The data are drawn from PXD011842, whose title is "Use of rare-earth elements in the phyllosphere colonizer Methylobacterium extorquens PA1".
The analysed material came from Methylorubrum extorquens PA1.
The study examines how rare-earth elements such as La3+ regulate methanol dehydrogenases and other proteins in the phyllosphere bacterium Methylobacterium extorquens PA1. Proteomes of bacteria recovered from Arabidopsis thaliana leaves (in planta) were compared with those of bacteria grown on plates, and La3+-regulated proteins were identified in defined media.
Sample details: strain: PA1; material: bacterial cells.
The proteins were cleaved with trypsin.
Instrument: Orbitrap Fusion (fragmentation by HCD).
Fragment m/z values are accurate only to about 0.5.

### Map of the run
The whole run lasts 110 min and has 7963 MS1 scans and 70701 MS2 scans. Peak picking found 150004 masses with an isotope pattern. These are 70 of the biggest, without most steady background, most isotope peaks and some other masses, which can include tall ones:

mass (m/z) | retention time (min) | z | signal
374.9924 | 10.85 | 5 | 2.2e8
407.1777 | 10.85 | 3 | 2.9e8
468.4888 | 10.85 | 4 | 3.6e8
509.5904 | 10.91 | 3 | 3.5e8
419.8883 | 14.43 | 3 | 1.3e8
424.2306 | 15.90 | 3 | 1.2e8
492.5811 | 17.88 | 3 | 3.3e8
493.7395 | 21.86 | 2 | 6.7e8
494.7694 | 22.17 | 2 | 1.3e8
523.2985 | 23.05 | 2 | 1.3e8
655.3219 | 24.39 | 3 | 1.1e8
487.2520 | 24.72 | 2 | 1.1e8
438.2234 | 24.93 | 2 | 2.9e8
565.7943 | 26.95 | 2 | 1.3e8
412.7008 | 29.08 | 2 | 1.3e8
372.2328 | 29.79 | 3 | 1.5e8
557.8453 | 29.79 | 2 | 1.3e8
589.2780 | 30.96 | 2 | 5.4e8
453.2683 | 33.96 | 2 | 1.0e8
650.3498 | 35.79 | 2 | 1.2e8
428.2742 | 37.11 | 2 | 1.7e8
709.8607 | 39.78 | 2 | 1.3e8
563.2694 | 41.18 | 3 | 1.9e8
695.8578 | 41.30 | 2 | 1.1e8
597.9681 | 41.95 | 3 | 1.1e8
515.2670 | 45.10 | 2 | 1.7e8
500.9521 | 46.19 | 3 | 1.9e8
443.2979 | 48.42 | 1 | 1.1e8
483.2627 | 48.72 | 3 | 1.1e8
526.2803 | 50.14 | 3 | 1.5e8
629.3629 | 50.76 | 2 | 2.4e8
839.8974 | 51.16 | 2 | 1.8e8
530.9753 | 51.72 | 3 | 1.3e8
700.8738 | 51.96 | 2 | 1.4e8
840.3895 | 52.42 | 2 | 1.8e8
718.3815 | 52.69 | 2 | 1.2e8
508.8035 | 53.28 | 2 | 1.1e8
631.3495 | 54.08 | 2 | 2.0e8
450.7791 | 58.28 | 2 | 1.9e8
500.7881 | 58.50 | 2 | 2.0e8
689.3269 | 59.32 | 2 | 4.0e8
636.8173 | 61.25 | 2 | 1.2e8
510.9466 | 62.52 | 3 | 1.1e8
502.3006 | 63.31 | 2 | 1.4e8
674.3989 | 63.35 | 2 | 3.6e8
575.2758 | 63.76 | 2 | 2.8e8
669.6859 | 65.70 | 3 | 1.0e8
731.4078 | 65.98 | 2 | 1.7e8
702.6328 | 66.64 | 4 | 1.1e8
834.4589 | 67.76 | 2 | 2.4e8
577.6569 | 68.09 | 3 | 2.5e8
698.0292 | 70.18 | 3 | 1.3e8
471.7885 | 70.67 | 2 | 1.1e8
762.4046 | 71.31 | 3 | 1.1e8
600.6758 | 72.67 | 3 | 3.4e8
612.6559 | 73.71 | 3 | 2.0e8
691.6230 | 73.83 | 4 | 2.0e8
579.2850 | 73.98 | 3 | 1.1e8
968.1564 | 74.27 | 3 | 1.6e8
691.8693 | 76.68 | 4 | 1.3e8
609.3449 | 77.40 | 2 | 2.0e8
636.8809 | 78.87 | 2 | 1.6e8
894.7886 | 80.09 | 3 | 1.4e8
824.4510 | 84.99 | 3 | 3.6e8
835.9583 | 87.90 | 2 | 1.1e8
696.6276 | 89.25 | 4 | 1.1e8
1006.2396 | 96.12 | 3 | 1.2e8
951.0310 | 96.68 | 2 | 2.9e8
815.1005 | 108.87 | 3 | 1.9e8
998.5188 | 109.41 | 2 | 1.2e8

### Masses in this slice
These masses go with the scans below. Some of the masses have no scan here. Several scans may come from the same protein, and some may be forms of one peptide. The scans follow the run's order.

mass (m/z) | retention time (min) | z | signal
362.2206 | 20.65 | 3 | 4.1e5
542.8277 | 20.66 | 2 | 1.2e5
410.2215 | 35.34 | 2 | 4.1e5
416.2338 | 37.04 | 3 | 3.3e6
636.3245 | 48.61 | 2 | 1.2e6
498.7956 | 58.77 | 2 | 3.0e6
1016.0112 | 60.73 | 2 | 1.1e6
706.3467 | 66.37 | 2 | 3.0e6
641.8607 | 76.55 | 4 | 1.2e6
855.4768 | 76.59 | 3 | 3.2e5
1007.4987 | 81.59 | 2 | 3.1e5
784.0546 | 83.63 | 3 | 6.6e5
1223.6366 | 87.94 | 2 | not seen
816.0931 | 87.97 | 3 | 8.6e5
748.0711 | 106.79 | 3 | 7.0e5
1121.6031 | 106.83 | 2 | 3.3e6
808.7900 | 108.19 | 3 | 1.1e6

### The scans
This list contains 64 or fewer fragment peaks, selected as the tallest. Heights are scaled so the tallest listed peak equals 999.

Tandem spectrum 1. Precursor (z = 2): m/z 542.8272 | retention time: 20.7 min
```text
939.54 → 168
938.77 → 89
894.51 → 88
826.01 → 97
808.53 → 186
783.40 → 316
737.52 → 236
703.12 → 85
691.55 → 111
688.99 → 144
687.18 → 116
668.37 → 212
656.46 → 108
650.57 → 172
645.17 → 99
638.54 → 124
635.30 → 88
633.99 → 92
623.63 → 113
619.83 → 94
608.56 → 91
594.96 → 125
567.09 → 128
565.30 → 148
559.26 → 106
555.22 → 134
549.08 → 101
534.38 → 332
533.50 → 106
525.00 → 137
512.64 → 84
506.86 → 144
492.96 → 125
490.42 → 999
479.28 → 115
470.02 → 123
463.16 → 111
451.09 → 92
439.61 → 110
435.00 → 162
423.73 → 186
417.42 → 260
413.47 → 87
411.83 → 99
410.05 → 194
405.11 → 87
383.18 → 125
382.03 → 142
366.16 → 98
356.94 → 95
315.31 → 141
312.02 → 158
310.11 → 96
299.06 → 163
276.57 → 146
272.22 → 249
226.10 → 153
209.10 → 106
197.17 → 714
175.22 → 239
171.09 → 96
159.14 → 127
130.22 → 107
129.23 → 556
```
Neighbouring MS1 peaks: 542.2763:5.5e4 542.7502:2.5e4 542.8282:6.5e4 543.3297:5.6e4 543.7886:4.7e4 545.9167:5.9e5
Annotation:
171.09,b_2
650.57,b_6
737.52,b_7
938.77,b_9
129.23,y_1-H2O
310.11,b_3-NH3
Sequence: VARLPISSNK (probable, 95%)
From: Beta-ketoacyl-ACP synthase (KEC54_26085, A0AAX3WGY1, Methylorubrum extorquens)

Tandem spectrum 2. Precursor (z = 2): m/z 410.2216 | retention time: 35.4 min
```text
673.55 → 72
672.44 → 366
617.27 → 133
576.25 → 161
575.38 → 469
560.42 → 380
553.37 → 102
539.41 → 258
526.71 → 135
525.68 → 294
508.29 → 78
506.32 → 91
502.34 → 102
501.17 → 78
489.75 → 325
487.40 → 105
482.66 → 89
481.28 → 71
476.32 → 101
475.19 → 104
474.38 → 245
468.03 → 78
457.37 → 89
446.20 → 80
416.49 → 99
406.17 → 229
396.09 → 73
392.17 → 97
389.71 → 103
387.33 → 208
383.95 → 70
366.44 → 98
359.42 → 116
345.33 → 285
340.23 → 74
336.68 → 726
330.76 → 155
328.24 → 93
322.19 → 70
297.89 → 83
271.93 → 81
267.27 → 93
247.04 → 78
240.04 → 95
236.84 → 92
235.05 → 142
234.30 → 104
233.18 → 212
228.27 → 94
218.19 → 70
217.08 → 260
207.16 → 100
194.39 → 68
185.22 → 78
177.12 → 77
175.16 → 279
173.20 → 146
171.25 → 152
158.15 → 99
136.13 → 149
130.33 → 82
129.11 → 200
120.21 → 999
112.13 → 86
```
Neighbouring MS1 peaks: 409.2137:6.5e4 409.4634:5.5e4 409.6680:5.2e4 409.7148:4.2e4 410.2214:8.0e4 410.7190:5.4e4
Annotation:
175.16,y_1
345.33,y_3
474.38,y_4
575.38,y_5
672.44,y_6
336.68,y_6^2
158.15,y_1-NH3
328.24,b_3-H2O or y_3-NH3
576.25,y_5 13C
673.55,y_6 13C
Sequence: FPTEGLR (secure, 98%)
From: Beta-ketoacyl-ACP synthase (KEC54_26085, A0AAX3WGY1, Methylorubrum extorquens)

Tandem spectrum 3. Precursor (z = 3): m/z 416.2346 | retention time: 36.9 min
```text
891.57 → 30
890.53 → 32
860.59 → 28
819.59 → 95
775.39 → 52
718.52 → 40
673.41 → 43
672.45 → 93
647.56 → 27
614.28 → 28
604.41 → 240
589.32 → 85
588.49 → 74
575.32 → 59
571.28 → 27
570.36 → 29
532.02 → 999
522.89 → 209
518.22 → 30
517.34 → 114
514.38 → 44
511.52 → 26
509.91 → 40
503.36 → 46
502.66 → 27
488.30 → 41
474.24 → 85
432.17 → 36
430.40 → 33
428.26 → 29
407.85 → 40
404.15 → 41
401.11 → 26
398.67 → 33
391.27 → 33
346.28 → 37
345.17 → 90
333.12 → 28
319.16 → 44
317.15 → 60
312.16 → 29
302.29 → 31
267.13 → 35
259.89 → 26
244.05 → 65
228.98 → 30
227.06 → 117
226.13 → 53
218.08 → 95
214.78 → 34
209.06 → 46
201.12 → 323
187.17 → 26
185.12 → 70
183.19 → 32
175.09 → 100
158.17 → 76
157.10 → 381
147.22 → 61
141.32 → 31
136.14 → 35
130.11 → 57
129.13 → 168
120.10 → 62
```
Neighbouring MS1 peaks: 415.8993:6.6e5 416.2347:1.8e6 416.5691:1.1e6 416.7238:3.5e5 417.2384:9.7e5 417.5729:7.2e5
Relative to scan 2, the neutral mass is about 427.25 Da heavier. Recurring here: scan 2's y_1, y_3 and y_4.
Annotation:
175.09,y_1
345.17,y_3
474.24,y_4
819.59,y_7
488.30,y_8^2
532.02,y_9^2
588.49,y_10^2
185.12,b_2
428.26,b_4
522.89,y_9-H2O^2
157.10,a_2 or y_1-H2O
672.45,y_6 or b_6
120.10,imm F
Sequence: AISRFPTEGLR (secure, 99%)
From: Beta-ketoacyl-ACP synthase (KEC54_26085, A0AAX3WGY1, Methylorubrum extorquens)

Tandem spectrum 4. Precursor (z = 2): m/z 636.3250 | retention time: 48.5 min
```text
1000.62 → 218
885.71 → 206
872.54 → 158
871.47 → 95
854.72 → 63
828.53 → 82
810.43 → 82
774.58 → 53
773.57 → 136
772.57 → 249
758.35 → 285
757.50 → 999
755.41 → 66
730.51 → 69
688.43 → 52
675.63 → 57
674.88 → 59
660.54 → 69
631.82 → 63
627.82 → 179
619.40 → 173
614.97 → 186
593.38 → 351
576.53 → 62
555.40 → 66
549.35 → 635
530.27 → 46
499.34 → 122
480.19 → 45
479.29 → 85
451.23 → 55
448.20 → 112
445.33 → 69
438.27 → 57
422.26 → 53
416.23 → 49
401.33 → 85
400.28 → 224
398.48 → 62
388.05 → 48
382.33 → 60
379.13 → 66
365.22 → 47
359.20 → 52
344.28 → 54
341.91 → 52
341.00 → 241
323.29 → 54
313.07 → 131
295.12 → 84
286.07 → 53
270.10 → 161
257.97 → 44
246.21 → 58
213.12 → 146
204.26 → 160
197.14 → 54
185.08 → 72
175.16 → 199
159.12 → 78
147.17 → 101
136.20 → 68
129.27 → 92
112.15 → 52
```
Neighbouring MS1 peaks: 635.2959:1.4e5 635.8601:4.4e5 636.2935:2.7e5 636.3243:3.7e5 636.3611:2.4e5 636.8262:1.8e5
Annotation:
448.20,y_4
660.54,y_6
757.50,y_7
828.53,y_8
885.71,y_9
1000.62,y_10
549.35,y_11^2
147.17,a_2
416.23,a_5
175.16,b_2 or y_1
758.35,y_7 13C
Sequence: SSPDGAPVIAAMR (secure, 99%)
From: Beta-ketoacyl-ACP synthase (KEC54_26085, A0AAX3WGY1, Methylorubrum extorquens)

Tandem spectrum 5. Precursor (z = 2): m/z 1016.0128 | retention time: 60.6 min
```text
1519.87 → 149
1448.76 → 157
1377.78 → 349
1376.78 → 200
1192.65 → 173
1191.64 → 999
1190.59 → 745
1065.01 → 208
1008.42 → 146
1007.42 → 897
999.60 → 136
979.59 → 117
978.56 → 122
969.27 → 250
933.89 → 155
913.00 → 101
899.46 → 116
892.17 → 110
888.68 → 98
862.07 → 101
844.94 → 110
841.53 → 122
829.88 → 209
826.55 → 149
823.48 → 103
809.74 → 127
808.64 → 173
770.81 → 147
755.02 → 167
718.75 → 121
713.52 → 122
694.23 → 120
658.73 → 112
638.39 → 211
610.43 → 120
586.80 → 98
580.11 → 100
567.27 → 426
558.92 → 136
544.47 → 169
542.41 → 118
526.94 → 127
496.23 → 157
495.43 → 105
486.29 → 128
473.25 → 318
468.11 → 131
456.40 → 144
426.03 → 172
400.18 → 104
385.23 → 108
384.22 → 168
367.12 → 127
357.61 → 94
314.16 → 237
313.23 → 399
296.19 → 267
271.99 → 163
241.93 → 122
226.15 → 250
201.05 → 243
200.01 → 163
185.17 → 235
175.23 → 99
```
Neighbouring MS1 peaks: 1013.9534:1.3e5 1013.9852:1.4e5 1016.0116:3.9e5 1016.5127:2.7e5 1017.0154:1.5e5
Annotation:
175.23,y_1
473.25,y_4
544.47,y_5
808.64,y_7
978.56,y_9
1190.59,y_11
1376.78,y_13
200.01,b_2
313.23,b_3
384.22,b_4
841.53,b_9
296.19,b_3-NH3
367.12,b_4-NH3
495.43,b_5-H2O
496.23,b_5-NH3
567.27,b_6-NH3
638.39,b_7-NH3
694.23,b_8-H2O
823.48,b_9-H2O
1007.42,p-H2O^2
Sequence: QALAEAAGEPDAVTYAGLQR (secure, 99%)
From: Beta-ketoacyl-ACP synthase (KEC54_26085, A0AAX3WGY1, Methylorubrum extorquens)

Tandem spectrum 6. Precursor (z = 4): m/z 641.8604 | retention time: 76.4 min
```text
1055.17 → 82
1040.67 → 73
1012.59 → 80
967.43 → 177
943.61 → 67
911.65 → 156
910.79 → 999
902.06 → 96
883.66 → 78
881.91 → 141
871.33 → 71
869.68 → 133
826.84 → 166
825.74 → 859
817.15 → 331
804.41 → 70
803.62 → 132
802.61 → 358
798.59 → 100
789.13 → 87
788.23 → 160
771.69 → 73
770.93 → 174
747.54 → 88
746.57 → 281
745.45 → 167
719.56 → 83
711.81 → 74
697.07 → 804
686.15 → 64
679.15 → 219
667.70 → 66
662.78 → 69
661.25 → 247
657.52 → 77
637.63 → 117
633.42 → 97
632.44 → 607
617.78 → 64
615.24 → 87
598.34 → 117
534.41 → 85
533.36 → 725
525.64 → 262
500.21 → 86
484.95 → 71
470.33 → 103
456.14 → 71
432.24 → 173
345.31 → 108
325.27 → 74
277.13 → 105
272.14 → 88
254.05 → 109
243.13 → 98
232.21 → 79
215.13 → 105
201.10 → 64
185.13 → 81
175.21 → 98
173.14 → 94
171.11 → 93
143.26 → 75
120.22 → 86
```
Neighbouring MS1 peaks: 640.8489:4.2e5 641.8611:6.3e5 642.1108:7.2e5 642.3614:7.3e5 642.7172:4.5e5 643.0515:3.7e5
Annotation:
175.21,y_1
232.21,y_2
345.31,y_3
432.24,y_4
533.36,y_5
632.44,y_6
745.45,y_7
802.61,y_8
883.66,y_18^2
500.21,b_5
615.24,b_6
1012.59,b_10
661.25,b_13^2
697.07,b_14^2
746.57,b_15^2
825.74,b_17^2
881.91,b_18^2
910.79,b_19^2
215.13,y_2-NH3
719.56,y_15-H2O^2
637.63,p-H2O^4
534.41,y_5 13C
633.42,y_6 13C
803.62,y_8 13C
Sequence: SSSTHDALGRPLVAVTGLGIVTSLGR (secure, 99%)
From: Beta-ketoacyl-ACP synthase (KEC54_26085, A0AAX3WGY1, Methylorubrum extorquens)

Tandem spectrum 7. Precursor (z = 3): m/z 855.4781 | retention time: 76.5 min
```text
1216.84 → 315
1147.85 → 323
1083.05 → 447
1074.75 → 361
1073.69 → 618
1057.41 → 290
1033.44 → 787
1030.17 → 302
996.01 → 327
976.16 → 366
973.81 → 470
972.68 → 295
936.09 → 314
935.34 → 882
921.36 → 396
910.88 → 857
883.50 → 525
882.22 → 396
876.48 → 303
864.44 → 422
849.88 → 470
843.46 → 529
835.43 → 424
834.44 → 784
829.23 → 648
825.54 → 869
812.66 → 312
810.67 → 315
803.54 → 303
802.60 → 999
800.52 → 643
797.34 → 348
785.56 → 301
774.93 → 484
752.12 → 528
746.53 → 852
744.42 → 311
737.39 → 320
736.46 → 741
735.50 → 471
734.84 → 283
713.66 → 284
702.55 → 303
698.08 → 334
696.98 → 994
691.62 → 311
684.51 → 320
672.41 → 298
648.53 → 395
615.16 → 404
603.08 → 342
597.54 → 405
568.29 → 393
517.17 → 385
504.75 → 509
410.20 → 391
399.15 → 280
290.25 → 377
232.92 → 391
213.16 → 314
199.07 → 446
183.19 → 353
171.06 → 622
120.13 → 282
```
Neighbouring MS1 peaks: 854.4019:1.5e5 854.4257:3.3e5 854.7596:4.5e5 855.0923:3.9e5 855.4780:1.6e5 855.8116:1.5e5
The same neutral mass as scan 6, at another charge and at about the same time. Recurring here: scan 6's b_6, b_14^2, b_15^2, b_17^2, b_18^2, b_19^2, y_8 and y_18^2.
Annotation:
802.60,y_8
972.68,y_10
1073.69,y_11
883.50,y_18^2
1033.44,y_21^2
615.16,b_6
696.98,b_14^2
746.53,b_15^2
825.54,b_17^2
882.22,b_18^2
910.88,b_19^2
734.84,y_22^3 or b_23-H2O^3
803.54,y_8 13C
1074.75,y_11 13C
Sequence: SSSTHDALGRPLVAVTGLGIVTSLGR (probable, 90%)
From: Beta-ketoacyl-ACP synthase (KEC54_26085, A0AAX3WGY1, Methylorubrum extorquens)

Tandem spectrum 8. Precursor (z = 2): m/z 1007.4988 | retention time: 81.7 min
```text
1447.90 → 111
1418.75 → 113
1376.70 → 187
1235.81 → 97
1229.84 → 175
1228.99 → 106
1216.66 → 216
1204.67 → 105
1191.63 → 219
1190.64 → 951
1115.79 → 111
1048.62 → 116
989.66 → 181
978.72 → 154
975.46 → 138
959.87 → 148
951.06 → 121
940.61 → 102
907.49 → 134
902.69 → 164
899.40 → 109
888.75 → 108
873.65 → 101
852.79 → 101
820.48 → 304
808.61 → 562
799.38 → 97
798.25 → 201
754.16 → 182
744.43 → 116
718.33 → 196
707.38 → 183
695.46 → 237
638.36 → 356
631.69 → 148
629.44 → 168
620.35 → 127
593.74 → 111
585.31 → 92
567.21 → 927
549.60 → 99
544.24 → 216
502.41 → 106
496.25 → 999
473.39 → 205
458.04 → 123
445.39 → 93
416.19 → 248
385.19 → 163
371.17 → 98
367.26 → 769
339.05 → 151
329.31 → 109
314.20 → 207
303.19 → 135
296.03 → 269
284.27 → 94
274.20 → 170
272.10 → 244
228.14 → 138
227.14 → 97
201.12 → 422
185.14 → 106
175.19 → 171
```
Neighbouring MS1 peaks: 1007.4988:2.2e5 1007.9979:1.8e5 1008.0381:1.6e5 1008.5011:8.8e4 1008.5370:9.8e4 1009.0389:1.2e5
Relative to scan 5, the neutral mass is about 17.03 Da lighter. Shared peaks include scan 5's y_1, y_4, y_5, y_7, y_9, y_11 and y_13. Shifted by that mass: scan 5's b_3 to 296.03, b_4 to 367.26.
Annotation:
175.19,y_1
303.19,y_2
416.19,y_3
473.39,y_4
544.24,y_5
707.38,y_6
808.61,y_7
907.49,y_8
978.72,y_9
1190.64,y_11
1376.70,y_13
1447.90,y_14
296.03,b_3
367.26,b_4
496.25,b_5
567.21,b_6
638.36,b_7
695.46,b_8
620.35,b_7-H2O
1191.63,y_11 13C
Sequence: (pyro)-QALAEAAGEPDAVTYAGLQR (secure, 99%)
From: Beta-ketoacyl-ACP synthase (KEC54_26085, A0AAX3WGY1, Methylorubrum extorquens)

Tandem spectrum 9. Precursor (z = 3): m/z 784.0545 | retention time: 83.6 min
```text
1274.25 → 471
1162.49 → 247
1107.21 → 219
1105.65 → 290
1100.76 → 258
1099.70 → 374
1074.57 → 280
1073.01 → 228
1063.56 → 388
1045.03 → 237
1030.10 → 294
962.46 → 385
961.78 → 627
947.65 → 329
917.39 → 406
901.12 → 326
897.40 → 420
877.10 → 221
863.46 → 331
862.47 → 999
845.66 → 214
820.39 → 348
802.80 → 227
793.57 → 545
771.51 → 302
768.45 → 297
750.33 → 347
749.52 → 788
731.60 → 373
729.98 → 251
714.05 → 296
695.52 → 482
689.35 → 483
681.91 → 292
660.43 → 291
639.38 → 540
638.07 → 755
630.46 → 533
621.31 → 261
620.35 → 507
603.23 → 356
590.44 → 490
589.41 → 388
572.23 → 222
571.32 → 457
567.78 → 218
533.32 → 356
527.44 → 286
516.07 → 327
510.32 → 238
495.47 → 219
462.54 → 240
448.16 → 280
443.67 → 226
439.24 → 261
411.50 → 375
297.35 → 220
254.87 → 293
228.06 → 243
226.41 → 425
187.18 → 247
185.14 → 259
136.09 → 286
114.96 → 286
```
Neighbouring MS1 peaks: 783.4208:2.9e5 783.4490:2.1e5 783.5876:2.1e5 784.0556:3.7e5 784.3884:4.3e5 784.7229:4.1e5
Annotation:
533.32,y_5
620.35,y_6
749.52,y_7
862.47,y_8
1074.57,y_10
136.09,b_2^2
590.44,b_5
689.35,b_6
820.39,b_7
439.24,b_8^2
1063.56,b_10
567.78,b_11^2
603.23,b_12^2
695.52,b_14^2
621.31,y_6 13C
750.33,y_7 13C
863.46,y_8 13C
Sequence: NRDGFVMGEGAAALVLESAESAR (secure, 99%)
From: Beta-ketoacyl-ACP synthase (KEC54_26085, A0AAX3WGY1, Methylorubrum extorquens)

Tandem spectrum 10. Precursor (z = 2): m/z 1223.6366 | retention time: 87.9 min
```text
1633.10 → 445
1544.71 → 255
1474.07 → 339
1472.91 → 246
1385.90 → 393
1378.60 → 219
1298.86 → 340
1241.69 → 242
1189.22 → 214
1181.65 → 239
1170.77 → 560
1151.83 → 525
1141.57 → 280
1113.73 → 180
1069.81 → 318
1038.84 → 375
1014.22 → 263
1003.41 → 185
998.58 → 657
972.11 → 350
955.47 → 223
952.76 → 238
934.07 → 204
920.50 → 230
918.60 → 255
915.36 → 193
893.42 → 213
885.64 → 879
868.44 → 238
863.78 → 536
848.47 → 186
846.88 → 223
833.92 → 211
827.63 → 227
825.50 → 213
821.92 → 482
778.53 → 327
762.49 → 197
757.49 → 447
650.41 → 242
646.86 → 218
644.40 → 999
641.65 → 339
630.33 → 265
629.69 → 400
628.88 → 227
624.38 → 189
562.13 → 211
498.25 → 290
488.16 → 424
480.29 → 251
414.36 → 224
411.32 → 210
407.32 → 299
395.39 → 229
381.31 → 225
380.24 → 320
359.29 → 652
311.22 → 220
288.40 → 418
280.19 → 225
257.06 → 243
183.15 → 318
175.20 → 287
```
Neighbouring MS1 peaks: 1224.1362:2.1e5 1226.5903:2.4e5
Annotation:
175.20,y_1
288.40,y_2
359.29,y_3
488.16,y_4
644.40,y_6
757.49,y_7
885.64,y_8
998.58,y_9
1069.81,y_10
1170.77,y_11
1241.69,y_12
1298.86,y_13
1385.90,y_14
1472.91,y_15
1633.10,y_16
1003.41,y_20^2
1151.83,y_23^2
868.44,y_8-NH3
624.38,b_7-H2O
414.36,a_5
Sequence: GSPISLSTAC(cam)SSGATAIQLGVEAIR (secure, 99%)
From: Beta-ketoacyl-ACP synthase (KEC54_26085, A0AAX3WGY1, Methylorubrum extorquens)

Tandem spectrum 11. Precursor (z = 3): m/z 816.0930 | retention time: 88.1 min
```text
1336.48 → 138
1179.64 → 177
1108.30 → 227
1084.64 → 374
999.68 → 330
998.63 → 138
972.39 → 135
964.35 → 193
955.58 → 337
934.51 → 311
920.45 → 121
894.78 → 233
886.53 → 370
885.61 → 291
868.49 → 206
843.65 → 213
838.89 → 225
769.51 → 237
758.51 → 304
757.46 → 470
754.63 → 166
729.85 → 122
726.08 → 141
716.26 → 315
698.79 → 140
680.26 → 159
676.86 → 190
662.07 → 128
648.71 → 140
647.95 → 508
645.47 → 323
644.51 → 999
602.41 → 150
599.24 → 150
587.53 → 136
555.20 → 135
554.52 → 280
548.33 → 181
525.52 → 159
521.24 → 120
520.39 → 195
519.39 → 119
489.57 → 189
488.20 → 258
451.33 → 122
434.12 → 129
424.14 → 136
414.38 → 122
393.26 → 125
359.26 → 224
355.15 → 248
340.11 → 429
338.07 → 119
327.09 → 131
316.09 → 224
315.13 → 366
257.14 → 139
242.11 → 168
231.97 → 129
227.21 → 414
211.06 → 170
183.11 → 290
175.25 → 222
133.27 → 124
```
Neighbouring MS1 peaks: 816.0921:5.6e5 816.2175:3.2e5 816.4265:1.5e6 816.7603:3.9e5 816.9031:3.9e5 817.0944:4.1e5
Same neutral mass as scan 10, in a different charge state and at about the same time. Shared peaks include scan 10's y_1, y_3, y_4, y_6, y_7, y_8 and y_9.
Annotation:
175.25,y_1
359.26,y_3
488.20,y_4
587.53,y_5
644.51,y_6
757.46,y_7
885.61,y_8
998.63,y_9
242.11,b_3
355.15,b_4
555.20,b_6
868.49,y_8-NH3
843.65,y_17-H2O^2
424.14,b_5-H2O
645.47,y_6 13C
Sequence: GSPISLSTAC(cam)SSGATAIQLGVEAIR (probable, 90%)
From: Beta-ketoacyl-ACP synthase (KEC54_26085, A0AAX3WGY1, Methylorubrum extorquens)

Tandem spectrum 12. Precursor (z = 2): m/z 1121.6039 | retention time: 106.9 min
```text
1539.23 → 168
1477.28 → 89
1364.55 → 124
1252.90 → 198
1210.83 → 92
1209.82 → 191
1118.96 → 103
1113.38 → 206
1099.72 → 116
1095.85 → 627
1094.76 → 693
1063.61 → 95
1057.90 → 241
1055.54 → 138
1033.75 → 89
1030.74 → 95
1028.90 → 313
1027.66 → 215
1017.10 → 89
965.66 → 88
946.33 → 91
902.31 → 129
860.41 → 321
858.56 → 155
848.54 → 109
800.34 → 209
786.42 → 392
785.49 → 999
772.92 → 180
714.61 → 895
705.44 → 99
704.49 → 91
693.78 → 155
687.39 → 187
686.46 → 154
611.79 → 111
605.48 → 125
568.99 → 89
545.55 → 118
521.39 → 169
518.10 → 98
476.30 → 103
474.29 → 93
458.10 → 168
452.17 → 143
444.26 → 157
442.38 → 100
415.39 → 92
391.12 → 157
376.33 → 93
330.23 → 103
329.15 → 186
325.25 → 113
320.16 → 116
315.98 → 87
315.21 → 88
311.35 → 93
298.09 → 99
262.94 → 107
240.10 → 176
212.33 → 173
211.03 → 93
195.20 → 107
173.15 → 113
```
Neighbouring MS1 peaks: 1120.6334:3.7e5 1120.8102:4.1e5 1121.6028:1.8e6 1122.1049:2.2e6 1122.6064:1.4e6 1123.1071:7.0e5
Annotation:
391.12,y_3
714.61,y_6
785.49,y_7
1094.76,y_10
1209.82,y_11
605.48,y_11^2
442.38,b_5
704.49,b_7
1033.75,b_10
325.25,b_4-H2O
686.46,b_7-H2O
315.21,a_4
786.42,y_7 13C
1210.83,y_11 13C
Sequence: IAGTVDFLDTDPLVAPLLSER (probable, 90%)
From: Beta-ketoacyl-ACP synthase (KEC54_26085, A0AAX3WGY1, Methylorubrum extorquens)

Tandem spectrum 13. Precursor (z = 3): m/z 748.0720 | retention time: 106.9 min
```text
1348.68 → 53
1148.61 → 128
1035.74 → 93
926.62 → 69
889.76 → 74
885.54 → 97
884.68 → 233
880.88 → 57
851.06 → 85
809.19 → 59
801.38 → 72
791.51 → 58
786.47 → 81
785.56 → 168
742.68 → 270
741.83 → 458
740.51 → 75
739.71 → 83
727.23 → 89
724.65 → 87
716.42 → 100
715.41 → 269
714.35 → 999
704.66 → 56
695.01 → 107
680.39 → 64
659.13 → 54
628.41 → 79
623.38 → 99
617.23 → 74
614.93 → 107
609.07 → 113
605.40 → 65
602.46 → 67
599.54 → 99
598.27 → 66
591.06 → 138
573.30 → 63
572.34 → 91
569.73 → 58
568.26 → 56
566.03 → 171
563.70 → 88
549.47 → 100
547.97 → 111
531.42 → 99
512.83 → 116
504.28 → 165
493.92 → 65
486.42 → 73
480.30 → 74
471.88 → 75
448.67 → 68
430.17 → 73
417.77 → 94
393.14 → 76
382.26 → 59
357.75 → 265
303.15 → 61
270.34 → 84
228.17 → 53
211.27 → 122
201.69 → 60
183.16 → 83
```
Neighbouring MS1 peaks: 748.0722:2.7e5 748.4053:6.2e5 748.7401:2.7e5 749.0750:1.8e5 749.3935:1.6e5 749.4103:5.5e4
The same neutral mass as scan 12, in a different charge state and at about the same time. Shared peaks include that scan's y_6, y_7 and y_11^2.
Annotation:
504.28,y_4
617.23,y_5
714.35,y_6
357.75,y_6^2
785.56,y_7
884.68,y_8
547.97,y_10^2
605.40,y_11^2
1148.61,b_11
623.38,b_12^2
926.62,b_18^2
486.42,y_4-H2O
599.54,y_5-H2O
566.03,b_11-H2O^2
741.83,p-H2O^3
715.41,y_6 13C
786.47,y_7 13C
885.54,y_8 13C
Sequence: IAGTVDFLDTDPLVAPLLSER (probable, 90%)
From: Beta-ketoacyl-ACP synthase (KEC54_26085, A0AAX3WGY1, Methylorubrum extorquens)

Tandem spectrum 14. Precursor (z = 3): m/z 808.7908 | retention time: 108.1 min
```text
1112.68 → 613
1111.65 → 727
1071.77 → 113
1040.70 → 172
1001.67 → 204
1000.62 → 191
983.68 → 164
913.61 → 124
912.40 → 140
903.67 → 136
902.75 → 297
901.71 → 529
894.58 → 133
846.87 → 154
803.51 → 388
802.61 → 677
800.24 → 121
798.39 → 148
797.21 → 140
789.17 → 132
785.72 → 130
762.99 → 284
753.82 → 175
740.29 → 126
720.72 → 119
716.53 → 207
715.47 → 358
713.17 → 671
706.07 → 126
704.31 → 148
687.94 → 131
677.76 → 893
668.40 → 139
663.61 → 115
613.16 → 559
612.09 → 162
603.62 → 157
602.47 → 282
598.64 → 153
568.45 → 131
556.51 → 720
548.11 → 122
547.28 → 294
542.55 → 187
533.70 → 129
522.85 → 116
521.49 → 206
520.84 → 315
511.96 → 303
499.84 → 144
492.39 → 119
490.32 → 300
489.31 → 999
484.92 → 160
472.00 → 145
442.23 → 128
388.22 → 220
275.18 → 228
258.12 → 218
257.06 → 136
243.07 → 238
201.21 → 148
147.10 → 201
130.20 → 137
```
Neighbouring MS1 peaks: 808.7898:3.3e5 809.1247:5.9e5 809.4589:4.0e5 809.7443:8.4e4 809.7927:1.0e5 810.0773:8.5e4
Annotation:
147.10,y_1
275.18,y_2
388.22,y_3
489.31,y_4
602.47,y_5
715.47,y_6
802.61,y_7
901.71,y_8
1000.62,y_9
1071.77,y_10
740.29,b_7
492.39,b_10^2
1040.70,b_11
520.84,b_11^2
1111.65,b_12
556.51,b_12^2
613.16,b_13^2
677.76,b_14^2
713.17,b_15^2
201.21,b_2-H2O
894.58,b_9-H2O
547.28,b_12-H2O^2
668.40,b_14-H2O^2
912.40,b_9 or b_19^2
983.68,y_9-NH3 or b_10
490.32,y_4 13C
716.53,y_6 13C
803.51,y_7 13C
902.75,y_8 13C
1112.68,b_12 13C
Sequence: SMIGHTLTAAGAIEAVVSLLTIQK (secure, 98%)
From: Beta-ketoacyl-ACP synthase (KEC54_26085, A0AAX3WGY1, Methylorubrum extorquens)

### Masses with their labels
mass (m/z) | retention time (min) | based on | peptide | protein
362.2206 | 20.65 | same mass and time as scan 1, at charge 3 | VARLPISSNK | Beta-ketoacyl-ACP synthase (A0AAX3WGY1)
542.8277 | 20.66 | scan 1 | VARLPISSNK | Beta-ketoacyl-ACP synthase (A0AAX3WGY1)
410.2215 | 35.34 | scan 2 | FPTEGLR | Beta-ketoacyl-ACP synthase (A0AAX3WGY1)
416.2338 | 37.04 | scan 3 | AISRFPTEGLR | Beta-ketoacyl-ACP synthase (A0AAX3WGY1)
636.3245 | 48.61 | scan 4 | SSPDGAPVIAAMR | Beta-ketoacyl-ACP synthase (A0AAX3WGY1)
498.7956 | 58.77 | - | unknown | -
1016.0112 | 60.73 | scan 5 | QALAEAAGEPDAVTYAGLQR | Beta-ketoacyl-ACP synthase (A0AAX3WGY1)
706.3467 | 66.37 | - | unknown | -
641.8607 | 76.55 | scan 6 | SSSTHDALGRPLVAVTGLGIVTSLGR | Beta-ketoacyl-ACP synthase (A0AAX3WGY1)
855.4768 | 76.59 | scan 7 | SSSTHDALGRPLVAVTGLGIVTSLGR | Beta-ketoacyl-ACP synthase (A0AAX3WGY1)
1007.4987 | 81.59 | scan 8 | (pyro)-QALAEAAGEPDAVTYAGLQR | Beta-ketoacyl-ACP synthase (A0AAX3WGY1)
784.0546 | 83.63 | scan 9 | NRDGFVMGEGAAALVLESAESAR | Beta-ketoacyl-ACP synthase (A0AAX3WGY1)
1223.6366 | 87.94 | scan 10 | GSPISLSTAC(cam)SSGATAIQLGVEAIR | Beta-ketoacyl-ACP synthase (A0AAX3WGY1)
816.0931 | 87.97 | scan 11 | GSPISLSTAC(cam)SSGATAIQLGVEAIR | Beta-ketoacyl-ACP synthase (A0AAX3WGY1)
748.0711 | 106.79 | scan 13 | IAGTVDFLDTDPLVAPLLSER | Beta-ketoacyl-ACP synthase (A0AAX3WGY1)
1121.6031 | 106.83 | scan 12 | IAGTVDFLDTDPLVAPLLSER | Beta-ketoacyl-ACP synthase (A0AAX3WGY1)
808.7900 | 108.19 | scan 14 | SMIGHTLTAAGAIEAVVSLLTIQK | Beta-ketoacyl-ACP synthase (A0AAX3WGY1)

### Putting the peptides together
- Scans 1, 2, 3, 4, 5, 6, 7, 8, 9, 10, 11, 12, 13 and 14: 10 peptides of Beta-ketoacyl-ACP synthase (KEC54_26085, A0AAX3WGY1, Methylorubrum extorquens). These scans cover residues 6-31, 49-59, 62-82, 120-139, 170-194, 241-263, 288-300 and 342-375 of its 428 residues.